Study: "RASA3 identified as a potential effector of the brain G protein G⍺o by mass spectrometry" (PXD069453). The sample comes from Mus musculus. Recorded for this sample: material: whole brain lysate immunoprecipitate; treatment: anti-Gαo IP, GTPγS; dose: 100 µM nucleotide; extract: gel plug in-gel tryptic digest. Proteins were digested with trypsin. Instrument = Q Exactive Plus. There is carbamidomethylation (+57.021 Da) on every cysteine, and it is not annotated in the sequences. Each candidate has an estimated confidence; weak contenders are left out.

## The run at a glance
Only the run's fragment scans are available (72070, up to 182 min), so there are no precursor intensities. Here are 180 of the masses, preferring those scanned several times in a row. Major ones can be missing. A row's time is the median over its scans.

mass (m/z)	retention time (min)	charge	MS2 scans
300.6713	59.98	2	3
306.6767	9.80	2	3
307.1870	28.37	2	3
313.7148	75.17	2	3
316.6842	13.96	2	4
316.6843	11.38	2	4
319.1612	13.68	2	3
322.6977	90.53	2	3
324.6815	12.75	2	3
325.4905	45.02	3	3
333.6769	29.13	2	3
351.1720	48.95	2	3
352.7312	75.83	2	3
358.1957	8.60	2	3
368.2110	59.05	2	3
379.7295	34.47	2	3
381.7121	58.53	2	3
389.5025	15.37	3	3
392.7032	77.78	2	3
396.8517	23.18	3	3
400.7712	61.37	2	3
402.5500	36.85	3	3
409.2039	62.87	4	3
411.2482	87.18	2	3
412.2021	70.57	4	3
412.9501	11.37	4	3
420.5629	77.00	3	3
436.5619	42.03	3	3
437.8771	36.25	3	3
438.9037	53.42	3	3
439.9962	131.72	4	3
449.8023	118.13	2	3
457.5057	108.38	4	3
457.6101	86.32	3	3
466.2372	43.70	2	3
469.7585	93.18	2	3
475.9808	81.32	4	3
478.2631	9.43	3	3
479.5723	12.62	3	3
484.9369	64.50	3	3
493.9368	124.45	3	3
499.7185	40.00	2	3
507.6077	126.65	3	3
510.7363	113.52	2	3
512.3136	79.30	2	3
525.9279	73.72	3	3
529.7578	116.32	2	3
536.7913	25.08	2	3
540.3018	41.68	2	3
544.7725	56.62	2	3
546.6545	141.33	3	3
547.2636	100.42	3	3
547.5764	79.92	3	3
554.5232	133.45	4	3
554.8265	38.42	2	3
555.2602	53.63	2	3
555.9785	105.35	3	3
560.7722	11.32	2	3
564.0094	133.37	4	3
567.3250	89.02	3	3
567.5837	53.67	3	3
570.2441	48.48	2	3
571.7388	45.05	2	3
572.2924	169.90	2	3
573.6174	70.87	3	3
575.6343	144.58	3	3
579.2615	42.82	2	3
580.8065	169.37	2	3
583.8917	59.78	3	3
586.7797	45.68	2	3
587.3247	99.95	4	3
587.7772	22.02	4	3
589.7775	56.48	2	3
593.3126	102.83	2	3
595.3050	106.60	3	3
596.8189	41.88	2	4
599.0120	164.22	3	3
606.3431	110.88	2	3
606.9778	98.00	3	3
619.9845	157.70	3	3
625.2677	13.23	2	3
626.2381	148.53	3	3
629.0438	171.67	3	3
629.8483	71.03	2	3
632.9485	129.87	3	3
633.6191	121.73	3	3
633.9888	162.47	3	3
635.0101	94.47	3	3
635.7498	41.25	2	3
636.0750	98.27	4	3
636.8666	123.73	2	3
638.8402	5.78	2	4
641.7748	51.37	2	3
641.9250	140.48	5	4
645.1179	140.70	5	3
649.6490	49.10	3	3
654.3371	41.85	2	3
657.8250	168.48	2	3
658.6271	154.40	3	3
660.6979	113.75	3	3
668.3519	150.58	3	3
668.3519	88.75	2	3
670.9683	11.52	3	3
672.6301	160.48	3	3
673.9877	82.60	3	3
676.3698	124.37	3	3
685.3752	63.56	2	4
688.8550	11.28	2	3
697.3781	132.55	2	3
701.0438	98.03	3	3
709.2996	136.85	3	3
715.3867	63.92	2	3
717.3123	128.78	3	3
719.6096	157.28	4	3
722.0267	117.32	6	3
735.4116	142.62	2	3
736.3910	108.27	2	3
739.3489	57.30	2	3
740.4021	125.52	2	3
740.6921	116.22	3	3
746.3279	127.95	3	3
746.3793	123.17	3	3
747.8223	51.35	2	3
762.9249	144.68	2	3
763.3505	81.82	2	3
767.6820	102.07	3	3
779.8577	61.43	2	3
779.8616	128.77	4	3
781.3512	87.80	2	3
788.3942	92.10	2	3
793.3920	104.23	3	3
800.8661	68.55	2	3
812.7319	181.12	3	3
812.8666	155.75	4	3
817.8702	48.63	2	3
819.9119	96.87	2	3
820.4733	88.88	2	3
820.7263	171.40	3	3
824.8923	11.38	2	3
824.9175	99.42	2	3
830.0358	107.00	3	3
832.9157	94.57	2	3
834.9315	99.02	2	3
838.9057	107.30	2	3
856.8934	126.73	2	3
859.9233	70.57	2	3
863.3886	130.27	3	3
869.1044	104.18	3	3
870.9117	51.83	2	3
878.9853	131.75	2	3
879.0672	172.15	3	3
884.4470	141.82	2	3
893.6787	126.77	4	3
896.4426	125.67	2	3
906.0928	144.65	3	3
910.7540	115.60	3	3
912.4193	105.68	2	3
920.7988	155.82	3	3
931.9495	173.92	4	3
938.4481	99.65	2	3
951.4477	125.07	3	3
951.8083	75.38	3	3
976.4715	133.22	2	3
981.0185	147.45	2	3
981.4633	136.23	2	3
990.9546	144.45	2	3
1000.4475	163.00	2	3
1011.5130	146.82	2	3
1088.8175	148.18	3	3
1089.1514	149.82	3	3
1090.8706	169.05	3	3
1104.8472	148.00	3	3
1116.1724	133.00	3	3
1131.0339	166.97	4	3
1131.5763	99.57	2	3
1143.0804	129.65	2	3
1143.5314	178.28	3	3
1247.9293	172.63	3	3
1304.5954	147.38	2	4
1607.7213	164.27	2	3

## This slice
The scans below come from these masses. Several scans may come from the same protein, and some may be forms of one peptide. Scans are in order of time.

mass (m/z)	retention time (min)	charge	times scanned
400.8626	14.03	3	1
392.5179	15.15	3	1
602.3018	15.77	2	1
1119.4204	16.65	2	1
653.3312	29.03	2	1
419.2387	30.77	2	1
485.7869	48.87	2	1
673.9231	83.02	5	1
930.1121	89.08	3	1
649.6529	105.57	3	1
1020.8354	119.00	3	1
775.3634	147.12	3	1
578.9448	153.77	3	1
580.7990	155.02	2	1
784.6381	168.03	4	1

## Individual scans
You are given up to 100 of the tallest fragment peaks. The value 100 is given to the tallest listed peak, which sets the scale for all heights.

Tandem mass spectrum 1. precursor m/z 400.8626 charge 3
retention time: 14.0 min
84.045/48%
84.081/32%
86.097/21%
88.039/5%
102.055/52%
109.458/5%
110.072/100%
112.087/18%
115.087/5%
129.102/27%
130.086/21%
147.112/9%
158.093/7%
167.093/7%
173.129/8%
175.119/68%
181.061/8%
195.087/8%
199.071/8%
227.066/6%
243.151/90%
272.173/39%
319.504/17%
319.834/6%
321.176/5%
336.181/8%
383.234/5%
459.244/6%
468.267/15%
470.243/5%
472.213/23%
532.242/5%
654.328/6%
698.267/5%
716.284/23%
Peaks accounted for:
mz,ion
175.119,y1
272.173,y2
243.151,y4^2+
336.181,y6^2+
319.504,y8^3+
716.284,b6
158.093,y1-17
468.267,y4-17
654.328,y6-17
470.243,y8-17^2+
227.066,b2-18
102.055,a1
472.213,int. ERGE
84.045,immonium E-18
88.039,immonium D
112.087,immonium R-17
Best candidate: EDERGEGRPR
Confidence: strong, 90%
Source protein: Calmodulin-regulated spectrin-associated protein 1 (Camsap1, A2AHC3)

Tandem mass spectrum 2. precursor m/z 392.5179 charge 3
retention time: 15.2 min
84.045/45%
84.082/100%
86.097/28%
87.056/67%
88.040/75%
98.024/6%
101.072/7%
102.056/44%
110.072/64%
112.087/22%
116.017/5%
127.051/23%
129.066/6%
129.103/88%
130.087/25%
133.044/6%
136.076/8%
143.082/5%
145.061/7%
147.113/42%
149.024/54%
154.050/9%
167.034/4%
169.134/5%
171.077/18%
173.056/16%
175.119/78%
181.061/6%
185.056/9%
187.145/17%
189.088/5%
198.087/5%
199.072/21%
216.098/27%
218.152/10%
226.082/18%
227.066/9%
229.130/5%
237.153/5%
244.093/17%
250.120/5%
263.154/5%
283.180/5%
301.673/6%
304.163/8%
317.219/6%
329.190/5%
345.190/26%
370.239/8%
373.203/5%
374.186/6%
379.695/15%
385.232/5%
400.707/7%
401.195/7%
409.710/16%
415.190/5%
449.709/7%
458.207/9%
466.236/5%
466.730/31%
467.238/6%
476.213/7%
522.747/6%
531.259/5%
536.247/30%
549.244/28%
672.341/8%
Peaks accounted for:
mz,ion
175.119,y1
237.153,y4^2+
301.673,y5^2+
345.190,y6^2+
409.710,y7^2+
466.730,y8^2+
531.259,y9^2+
244.093,b2
385.232,y3-17
672.341,y6-17
400.707,y7-18^2+
401.195,y7-17^2+
522.747,y9-17^2+
226.082,b2-18
227.066,b2-17
87.056,a1
216.098,a2
84.045,immonium E-18
102.056,immonium E
112.087,immonium R-17
Best candidate: NENESEAARR
Confidence: very strong, 99%
Source protein: Vacuolar protein sorting-associated protein 4A (Vps4a, Q8VEJ9)

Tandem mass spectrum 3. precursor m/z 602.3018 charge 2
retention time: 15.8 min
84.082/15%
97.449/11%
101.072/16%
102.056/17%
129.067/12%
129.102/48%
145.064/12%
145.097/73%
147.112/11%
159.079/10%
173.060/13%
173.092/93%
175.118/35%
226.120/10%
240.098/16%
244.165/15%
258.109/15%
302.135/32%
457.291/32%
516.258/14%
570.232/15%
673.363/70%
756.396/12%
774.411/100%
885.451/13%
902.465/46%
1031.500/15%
Peaks accounted for:
mz,ion
147.112,y1
244.165,y2
457.291,y4
673.363,y6
774.411,y7
902.465,y8
1031.500,y9
516.258,y9^2+
173.092,b2
302.135,b3
129.102,y1-18
756.396,y7-18
885.451,y8-17
145.097,a2
240.098,int. EQ-18
258.109,int. EQ
84.082,immonium K-17
101.072,immonium Q
102.056,immonium E
Best candidate: TAEQTSEGRPK
Confidence: very strong, 99%
Source protein: Protein cordon-bleu (Cobl, Q5NBX1)

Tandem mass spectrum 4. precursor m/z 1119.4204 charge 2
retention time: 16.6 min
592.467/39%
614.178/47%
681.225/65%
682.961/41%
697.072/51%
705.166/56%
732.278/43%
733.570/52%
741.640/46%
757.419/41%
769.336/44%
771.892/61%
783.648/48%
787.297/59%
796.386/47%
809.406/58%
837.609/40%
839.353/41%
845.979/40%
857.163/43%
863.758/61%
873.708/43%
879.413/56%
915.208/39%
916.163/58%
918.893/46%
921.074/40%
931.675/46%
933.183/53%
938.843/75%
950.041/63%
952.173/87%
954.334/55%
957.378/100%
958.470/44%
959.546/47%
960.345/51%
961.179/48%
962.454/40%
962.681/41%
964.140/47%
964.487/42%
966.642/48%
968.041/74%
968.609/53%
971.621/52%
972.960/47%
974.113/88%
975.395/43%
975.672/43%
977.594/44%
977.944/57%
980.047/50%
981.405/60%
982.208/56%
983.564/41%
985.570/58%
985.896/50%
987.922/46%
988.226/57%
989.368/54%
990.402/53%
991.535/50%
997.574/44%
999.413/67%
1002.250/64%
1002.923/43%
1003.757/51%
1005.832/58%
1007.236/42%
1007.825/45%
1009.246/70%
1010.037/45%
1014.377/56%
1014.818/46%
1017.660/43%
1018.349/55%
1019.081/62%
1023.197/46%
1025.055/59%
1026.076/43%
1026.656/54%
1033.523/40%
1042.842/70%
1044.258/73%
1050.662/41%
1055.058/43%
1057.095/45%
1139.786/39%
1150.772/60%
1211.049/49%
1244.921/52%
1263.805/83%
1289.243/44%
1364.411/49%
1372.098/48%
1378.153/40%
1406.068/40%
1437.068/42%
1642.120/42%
Peaks accounted for: none made
Best candidate: no reliable match

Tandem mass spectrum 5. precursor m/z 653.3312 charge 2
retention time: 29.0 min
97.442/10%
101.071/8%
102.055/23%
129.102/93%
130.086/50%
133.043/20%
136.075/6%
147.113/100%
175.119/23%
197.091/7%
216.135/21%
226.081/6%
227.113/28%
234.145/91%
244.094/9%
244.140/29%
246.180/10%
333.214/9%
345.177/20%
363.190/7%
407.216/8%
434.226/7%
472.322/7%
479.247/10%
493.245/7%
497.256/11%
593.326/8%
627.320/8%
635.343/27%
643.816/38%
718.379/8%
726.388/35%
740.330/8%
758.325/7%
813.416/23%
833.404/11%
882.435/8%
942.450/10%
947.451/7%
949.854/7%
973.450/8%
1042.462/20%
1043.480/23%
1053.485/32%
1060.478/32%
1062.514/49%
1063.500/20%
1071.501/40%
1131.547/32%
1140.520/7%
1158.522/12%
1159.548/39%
Peaks accounted for:
mz,ion
147.113,y1
246.180,y2
333.214,y3
493.245,y4
1062.514,y10
244.140,b2
627.320,b6
726.388,b7
813.416,b8
407.216,b8^2+
973.450,b9
1060.478,b10
1159.548,b11
129.102,y1-18
130.086,y1-17
947.451,y9-18
227.113,b2-17
1042.462,b10-18
1131.547,a11
345.177,int. SAVS
101.071,immonium Q
133.043,immonium C(cam)
Best candidate: SRPQSAVSCSVK
Confidence: very strong, 99%
Source protein: Protein cordon-bleu (Cobl, Q5NBX1)

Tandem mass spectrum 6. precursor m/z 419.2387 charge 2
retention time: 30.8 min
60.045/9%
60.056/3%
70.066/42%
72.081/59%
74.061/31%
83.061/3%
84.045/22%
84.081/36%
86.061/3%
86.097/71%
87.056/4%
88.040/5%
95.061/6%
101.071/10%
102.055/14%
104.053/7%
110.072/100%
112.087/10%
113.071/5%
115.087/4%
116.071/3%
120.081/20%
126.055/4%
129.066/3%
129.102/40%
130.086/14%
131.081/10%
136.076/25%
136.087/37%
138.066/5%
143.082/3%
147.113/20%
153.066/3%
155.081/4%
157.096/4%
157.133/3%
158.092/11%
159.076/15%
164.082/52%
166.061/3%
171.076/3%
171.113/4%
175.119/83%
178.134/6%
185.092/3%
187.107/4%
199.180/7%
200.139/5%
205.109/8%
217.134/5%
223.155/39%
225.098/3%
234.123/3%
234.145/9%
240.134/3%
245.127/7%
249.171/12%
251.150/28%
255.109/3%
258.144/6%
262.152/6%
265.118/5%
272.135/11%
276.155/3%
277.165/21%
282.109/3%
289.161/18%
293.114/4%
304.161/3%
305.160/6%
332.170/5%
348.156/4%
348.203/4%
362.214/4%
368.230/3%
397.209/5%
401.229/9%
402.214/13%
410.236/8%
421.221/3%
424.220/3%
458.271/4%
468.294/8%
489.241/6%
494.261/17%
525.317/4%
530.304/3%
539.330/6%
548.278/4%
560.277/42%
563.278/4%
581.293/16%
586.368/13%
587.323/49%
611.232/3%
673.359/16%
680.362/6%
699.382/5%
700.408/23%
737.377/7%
Peaks accounted for:
mz,ion
175.119,y1
289.161,y2
530.304,y4
587.323,y5
700.408,y6
251.150,b2
158.092,y1-17
272.135,y2-17
223.155,a2
410.236,p-18^2+
84.045,immonium Q-17
86.097,immonium L/I
87.056,immonium N
101.071,immonium Q
110.072,immonium H
112.087,immonium R-17
Best candidate: HLGLQNR
Confidence: very strong, 98%
Source protein: Mesoderm-specific transcript protein (Mest, Q07646)

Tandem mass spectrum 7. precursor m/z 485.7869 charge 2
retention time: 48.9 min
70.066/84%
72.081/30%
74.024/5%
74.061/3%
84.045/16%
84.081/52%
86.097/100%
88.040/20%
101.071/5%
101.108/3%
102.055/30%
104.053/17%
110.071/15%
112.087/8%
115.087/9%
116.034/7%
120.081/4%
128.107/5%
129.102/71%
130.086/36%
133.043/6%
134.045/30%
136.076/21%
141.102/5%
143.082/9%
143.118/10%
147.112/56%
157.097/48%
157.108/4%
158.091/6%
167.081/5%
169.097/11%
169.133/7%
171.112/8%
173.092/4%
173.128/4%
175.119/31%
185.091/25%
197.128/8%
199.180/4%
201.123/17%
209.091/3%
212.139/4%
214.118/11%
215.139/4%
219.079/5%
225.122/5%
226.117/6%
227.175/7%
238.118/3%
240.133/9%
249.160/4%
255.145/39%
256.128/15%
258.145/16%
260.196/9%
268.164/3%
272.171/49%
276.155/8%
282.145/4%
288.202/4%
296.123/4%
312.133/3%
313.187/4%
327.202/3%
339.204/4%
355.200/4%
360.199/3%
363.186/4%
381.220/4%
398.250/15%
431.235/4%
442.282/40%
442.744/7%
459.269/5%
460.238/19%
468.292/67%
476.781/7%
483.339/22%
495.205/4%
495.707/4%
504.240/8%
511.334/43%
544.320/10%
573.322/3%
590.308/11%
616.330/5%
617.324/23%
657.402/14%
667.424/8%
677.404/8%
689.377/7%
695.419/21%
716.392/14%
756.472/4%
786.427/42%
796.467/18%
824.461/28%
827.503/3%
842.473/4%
Peaks accounted for:
mz,ion
147.112,y1
276.155,y2
363.186,y3
460.238,y4
573.322,y5
398.250,b3
511.334,b4
695.419,b6
824.461,b7
129.102,y1-18
130.086,y1-17
258.145,y2-18
381.220,b3-17
677.404,b6-18
339.204,b6-18^2+
483.339,a4
667.424,a6
796.467,a7
476.781,p-18^2+
70.066,immonium P
84.045,immonium E-18
84.081,immonium K-17
86.097,immonium L/I
101.071,immonium Q
101.108,immonium K
102.055,immonium E
112.087,immonium R-17
Best candidate: RIQLPSEK
Confidence: very strong, 99%
Source protein: Gamma-aminobutyric acid receptor-associated protein-like 2 (Gabarapl2, P60521)

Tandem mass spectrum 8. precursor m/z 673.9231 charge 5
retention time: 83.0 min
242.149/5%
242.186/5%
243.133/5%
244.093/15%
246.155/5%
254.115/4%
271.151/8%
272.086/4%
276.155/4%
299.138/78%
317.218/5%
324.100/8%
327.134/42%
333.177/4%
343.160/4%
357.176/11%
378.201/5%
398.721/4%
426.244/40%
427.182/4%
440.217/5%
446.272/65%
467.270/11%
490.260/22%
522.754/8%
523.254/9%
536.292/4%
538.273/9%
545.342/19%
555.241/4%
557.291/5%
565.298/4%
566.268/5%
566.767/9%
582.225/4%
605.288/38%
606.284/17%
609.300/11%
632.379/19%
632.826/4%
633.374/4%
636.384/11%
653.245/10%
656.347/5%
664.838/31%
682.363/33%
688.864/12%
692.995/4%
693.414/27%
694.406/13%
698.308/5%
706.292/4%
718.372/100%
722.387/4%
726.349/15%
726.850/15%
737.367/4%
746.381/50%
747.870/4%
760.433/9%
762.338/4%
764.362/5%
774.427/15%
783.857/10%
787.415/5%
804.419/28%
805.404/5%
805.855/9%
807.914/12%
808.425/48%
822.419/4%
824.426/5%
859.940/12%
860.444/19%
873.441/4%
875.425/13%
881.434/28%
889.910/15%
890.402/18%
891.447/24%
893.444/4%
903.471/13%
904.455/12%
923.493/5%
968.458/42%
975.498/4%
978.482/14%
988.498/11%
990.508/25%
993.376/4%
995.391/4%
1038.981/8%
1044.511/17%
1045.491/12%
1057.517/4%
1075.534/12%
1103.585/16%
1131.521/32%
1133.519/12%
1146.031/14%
Peaks accounted for:
mz,ion
246.155,y2
446.272,y4
545.342,y5
632.379,y6
804.419,y8
891.447,y9
978.482,y10
1075.534,y11
538.273,y11^2+
271.151,b2
467.270,b4
682.363,b6
718.372,b13^2+
822.419,b15^2+
1038.981,b19^2+
692.995,b19^3+
1146.031,b21^2+
764.362,b21^3+
873.441,y9-18
1057.517,y11-18
536.292,b5-18
427.182,int. DVDP
Best candidate: NRPVSQPTSFALHHAASCDVDPSSGDSVSLAR
Confidence: strong, 90%
Source protein: Calmodulin-regulated spectrin-associated protein 1 (Camsap1, A2AHC3)
Probable second peptide in the scan: TLYCDGPLPGPR, charge 2, m/z 673.33; its peaks: b3 378.201, y4 426.244, y6 636.384, y8 808.425, y9 968.458, y10 1131.521

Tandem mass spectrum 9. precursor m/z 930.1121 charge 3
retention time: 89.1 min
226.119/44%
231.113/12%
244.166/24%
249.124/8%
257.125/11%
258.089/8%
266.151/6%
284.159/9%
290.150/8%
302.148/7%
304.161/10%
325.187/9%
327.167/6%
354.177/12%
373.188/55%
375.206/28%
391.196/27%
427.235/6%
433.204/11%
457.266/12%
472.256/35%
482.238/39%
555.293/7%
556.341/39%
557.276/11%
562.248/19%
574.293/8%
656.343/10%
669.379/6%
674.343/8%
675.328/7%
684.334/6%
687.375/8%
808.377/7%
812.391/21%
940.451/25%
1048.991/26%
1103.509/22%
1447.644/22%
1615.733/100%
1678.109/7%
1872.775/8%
Peaks accounted for:
mz,ion
304.161,y2
433.204,y3
562.248,y4
675.328,y5
812.391,y6
940.451,y8
1103.509,y9
1447.644,y12
1615.733,y14
808.377,y14^2+
1048.991,y18^2+
290.150,b3
391.196,b4
373.188,b4-18
472.256,b5-18
674.343,b7-18
226.119,int. PQ
231.113,int. FT-18
249.124,int. FT
257.125,int. QQ
327.167,int. TPQ
354.177,int. PQQ
482.238,int. PQQQ
Best candidate: AAFTVTTPQQQPASQEYGAHLEEER
Confidence: very strong, 99%
Source protein: Protein cordon-bleu (Cobl, Q5NBX1)

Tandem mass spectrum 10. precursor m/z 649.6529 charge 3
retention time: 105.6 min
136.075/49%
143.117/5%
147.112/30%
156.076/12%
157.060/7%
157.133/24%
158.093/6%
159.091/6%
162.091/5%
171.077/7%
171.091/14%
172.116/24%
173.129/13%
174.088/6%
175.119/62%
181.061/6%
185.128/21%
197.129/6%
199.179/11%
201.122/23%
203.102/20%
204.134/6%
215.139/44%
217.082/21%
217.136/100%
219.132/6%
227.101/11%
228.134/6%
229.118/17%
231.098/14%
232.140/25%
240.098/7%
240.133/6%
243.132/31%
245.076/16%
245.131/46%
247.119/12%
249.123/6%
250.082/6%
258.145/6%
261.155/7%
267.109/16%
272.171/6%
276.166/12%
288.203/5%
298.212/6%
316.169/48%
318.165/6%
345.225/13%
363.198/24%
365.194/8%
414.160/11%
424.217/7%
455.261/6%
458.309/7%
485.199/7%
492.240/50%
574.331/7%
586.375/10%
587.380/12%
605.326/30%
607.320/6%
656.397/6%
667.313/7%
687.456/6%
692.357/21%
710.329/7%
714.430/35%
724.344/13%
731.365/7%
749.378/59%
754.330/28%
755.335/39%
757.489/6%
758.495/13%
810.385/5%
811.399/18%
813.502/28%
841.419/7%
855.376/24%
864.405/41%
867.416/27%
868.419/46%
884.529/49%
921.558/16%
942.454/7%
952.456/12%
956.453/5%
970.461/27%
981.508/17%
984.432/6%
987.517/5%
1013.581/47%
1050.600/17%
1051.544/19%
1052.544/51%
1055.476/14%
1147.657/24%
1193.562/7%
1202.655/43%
Peaks accounted for:
mz,ion
175.119,y1
276.166,y2
363.198,y3
492.240,y4
605.326,y5
692.357,y6
749.378,y7
864.405,y8
1193.562,y11
243.132,b2
607.320,b5
841.419,b7
970.461,b8
158.093,y1-17
731.365,y7-18
952.456,b8-18
215.139,a2
240.133,int. GSL-18
258.145,int. GSL
365.194,int. QVH
Best candidate: LEQVHFSELDGSLESTR
Confidence: very strong, 99%
Source protein: Sacsin (Sacs, Q9JLC8)

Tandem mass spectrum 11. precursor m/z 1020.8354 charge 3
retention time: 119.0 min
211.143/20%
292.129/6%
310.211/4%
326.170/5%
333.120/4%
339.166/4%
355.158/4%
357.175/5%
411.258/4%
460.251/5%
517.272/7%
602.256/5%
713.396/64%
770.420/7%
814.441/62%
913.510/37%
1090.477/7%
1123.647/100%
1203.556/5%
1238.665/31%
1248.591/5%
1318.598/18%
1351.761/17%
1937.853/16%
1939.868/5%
Peaks accounted for:
mz,ion
460.251,y4
517.272,y5
713.396,y7
814.441,y8
913.510,y9
1123.647,y11
1238.665,y12
1351.761,y13
333.120,b3
1937.853,b18
602.256,b6-18
211.143,int. LP
292.129,int. YQ
310.211,int. PLV
326.170,int. LDP
357.175,int. QLD
411.258,int. PLVT
Best candidate: NSMSSLPTHSTTSSYQLDPLVTPVGPTSR
Confidence: strong, 90%
Source protein: Leucine zipper putative tumor suppressor 1 (Lzts1, P60853)

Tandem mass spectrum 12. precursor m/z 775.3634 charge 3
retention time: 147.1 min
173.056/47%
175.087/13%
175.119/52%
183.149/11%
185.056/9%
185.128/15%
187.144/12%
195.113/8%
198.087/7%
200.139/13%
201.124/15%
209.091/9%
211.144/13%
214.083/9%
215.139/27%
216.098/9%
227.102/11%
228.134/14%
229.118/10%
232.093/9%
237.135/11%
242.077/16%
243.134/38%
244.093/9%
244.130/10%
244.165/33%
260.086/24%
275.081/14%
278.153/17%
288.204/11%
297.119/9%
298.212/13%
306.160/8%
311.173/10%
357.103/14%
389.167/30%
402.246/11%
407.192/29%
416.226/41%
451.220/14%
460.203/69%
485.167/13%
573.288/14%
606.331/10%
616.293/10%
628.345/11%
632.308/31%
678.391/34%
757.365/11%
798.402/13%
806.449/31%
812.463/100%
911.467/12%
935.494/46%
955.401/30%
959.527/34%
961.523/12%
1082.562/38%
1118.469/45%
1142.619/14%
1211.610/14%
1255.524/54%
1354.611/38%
Peaks accounted for:
mz,ion
278.153,y2
632.308,y5
955.401,y7
1118.469,y8
1255.524,y9
173.056,b2
260.086,b3
242.077,b3-18
357.103,b4-18
485.167,b6-18
232.093,a3
244.093,int. DGA
298.212,int. ALL
Best candidate: DGSDGAALLAVVHYYCPEQMK
Confidence: strong, 90%
Source protein: Calmodulin-regulated spectrin-associated protein 1 (Camsap1, A2AHC3)

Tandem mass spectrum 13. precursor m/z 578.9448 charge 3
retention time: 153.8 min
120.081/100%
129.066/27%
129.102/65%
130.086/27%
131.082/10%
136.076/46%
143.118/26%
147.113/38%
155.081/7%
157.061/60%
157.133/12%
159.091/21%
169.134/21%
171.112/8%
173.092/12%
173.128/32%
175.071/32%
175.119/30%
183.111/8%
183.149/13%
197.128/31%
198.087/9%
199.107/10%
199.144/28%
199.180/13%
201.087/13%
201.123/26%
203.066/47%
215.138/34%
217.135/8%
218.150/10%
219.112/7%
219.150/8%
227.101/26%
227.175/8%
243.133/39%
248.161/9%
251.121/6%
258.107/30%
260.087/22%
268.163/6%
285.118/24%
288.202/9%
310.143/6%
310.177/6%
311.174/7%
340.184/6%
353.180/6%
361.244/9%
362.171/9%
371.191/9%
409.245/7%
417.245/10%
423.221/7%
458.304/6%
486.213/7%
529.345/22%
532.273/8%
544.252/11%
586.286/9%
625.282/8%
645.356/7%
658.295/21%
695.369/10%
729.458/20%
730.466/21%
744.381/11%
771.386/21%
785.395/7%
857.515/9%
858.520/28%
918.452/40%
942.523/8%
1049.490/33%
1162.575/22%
Peaks accounted for:
mz,ion
147.113,y1
544.252,y4
658.295,y5
771.386,y6
918.452,y7
1049.490,y8
1162.575,y9
203.066,b2
260.087,b3
129.102,y1-18
130.086,y1-17
175.071,a2
258.107,int. GAE
371.191,int. GAEL
120.081,immonium F
Best candidate: SDGAELLMFLNHMEK
Confidence: very strong, 99%
Source protein: Sacsin (Sacs, Q9JLC8)

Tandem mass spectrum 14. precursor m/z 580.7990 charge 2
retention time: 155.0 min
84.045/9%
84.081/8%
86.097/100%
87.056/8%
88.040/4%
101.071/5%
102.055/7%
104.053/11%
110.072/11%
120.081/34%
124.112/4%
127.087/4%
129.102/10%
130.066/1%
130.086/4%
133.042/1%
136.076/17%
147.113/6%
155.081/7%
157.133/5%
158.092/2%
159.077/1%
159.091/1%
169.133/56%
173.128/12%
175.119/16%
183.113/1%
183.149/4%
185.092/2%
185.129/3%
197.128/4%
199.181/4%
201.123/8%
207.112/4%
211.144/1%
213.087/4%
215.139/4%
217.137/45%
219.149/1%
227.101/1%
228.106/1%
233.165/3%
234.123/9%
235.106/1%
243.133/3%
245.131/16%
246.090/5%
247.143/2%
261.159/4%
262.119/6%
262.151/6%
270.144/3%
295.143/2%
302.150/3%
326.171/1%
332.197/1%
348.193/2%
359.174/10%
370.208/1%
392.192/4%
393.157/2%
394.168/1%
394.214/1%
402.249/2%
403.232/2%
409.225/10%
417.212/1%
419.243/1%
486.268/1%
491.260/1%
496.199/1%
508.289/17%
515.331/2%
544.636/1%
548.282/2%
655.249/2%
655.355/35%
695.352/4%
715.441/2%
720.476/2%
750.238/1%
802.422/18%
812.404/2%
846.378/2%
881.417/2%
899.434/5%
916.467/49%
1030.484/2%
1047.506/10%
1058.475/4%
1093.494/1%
Peaks accounted for:
mz,ion
175.119,y1
262.151,y2
508.289,y4
655.355,y5
802.422,y6
916.467,y7
1047.506,y8
245.131,b2
359.174,b3
158.092,y1-17
392.192,y3-17
491.260,y4-17
1030.484,y8-17
217.137,a2
207.112,int. FS-28
219.149,int. FV-28
234.123,int. NF-28
235.106,int. FS
246.090,int. MN
247.143,int. FV
262.119,int. NF
295.143,int. FF
393.157,int. MNF
394.214,int. FFV
86.097,immonium L/I
87.056,immonium N
104.053,immonium M
120.081,immonium F
Best candidate: LMNFFVFSR
Confidence: very strong, 99%
Source protein: Mesoderm-specific transcript protein (Mest, Q07646)

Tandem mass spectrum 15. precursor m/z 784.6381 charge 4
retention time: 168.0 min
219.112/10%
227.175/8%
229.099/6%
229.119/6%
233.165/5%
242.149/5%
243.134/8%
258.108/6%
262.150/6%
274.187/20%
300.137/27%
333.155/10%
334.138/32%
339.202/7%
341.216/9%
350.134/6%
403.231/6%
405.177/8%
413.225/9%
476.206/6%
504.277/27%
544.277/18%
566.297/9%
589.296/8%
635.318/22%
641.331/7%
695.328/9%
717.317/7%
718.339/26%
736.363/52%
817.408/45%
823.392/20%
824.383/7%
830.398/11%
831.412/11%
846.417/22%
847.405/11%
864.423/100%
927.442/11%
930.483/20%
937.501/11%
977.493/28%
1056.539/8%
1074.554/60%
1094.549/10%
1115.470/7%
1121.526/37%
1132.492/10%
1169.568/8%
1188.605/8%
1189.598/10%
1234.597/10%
Peaks accounted for:
mz,ion
274.187,y2
403.231,y3
504.277,y4
635.318,y5
736.363,y6
864.423,y7
1074.554,y9
1188.605,y10
219.112,b2
405.177,b4
589.296,b6
718.339,b7
817.408,b8
930.483,b9
846.417,y7-18
847.405,y7-17
1056.539,y9-18
229.099,int. PM
229.119,int. EV
242.149,int. IQ
243.134,int. LE
258.108,int. ADA
300.137,int. PMA
334.138,int. FAD
339.202,int. PIQ
1189.598,y10 M+1
Best candidate: AFADALEVIPMALSENSGMNPIQTMTEVR
Confidence: very strong, 99%
Source protein: T-complex protein 1 subunit epsilon (Cct5, P80316)

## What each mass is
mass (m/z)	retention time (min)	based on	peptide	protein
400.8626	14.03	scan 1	EDERGEGRPR	Camsap1
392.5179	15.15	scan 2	NENESEAARR	Vps4a
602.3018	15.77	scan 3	TAEQTSEGRPK	Cobl
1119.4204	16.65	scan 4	unlabelled	-
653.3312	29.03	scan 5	SRPQSAVSCSVK	Cobl
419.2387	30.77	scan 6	HLGLQNR	Mest
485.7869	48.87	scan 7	RIQLPSEK	Gabarapl2
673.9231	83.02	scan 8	NRPVSQPTSFALHHAASCDVDPSSGDSVSLAR	Camsap1
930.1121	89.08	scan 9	AAFTVTTPQQQPASQEYGAHLEEER	Cobl
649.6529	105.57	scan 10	LEQVHFSELDGSLESTR	Sacs
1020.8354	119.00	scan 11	NSMSSLPTHSTTSSYQLDPLVTPVGPTSR	Lzts1
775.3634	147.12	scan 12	DGSDGAALLAVVHYYCPEQMK	Camsap1
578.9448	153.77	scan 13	SDGAELLMFLNHMEK	Sacs
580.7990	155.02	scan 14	LMNFFVFSR	Mest
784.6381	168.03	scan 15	AFADALEVIPMALSENSGMNPIQTMTEVR	Cct5

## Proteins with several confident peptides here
- Scans 1, 8 and 12: 3 peptides of Calmodulin-regulated spectrin-associated protein 1 (Camsap1, A2AHC3). These scans cover residues 246-266, 465-496 and 609-618 of its 1581 residues.
- Scans 3, 5 and 9: 3 peptides of Protein cordon-bleu (Cobl, Q5NBX1). These scans cover residues 886-922 and 1205-1215 of its 1337 residues.
- Scans 6 and 14: 2 peptides of Mesoderm-specific transcript protein (Mest, Q07646). These scans cover residues 133-139 and 207-215 of its 335 residues.
- Scans 10 and 13: 2 peptides of Sacsin (Sacs, Q9JLC8). These scans cover residues 571-587 and 2734-2748 of its 4582 residues.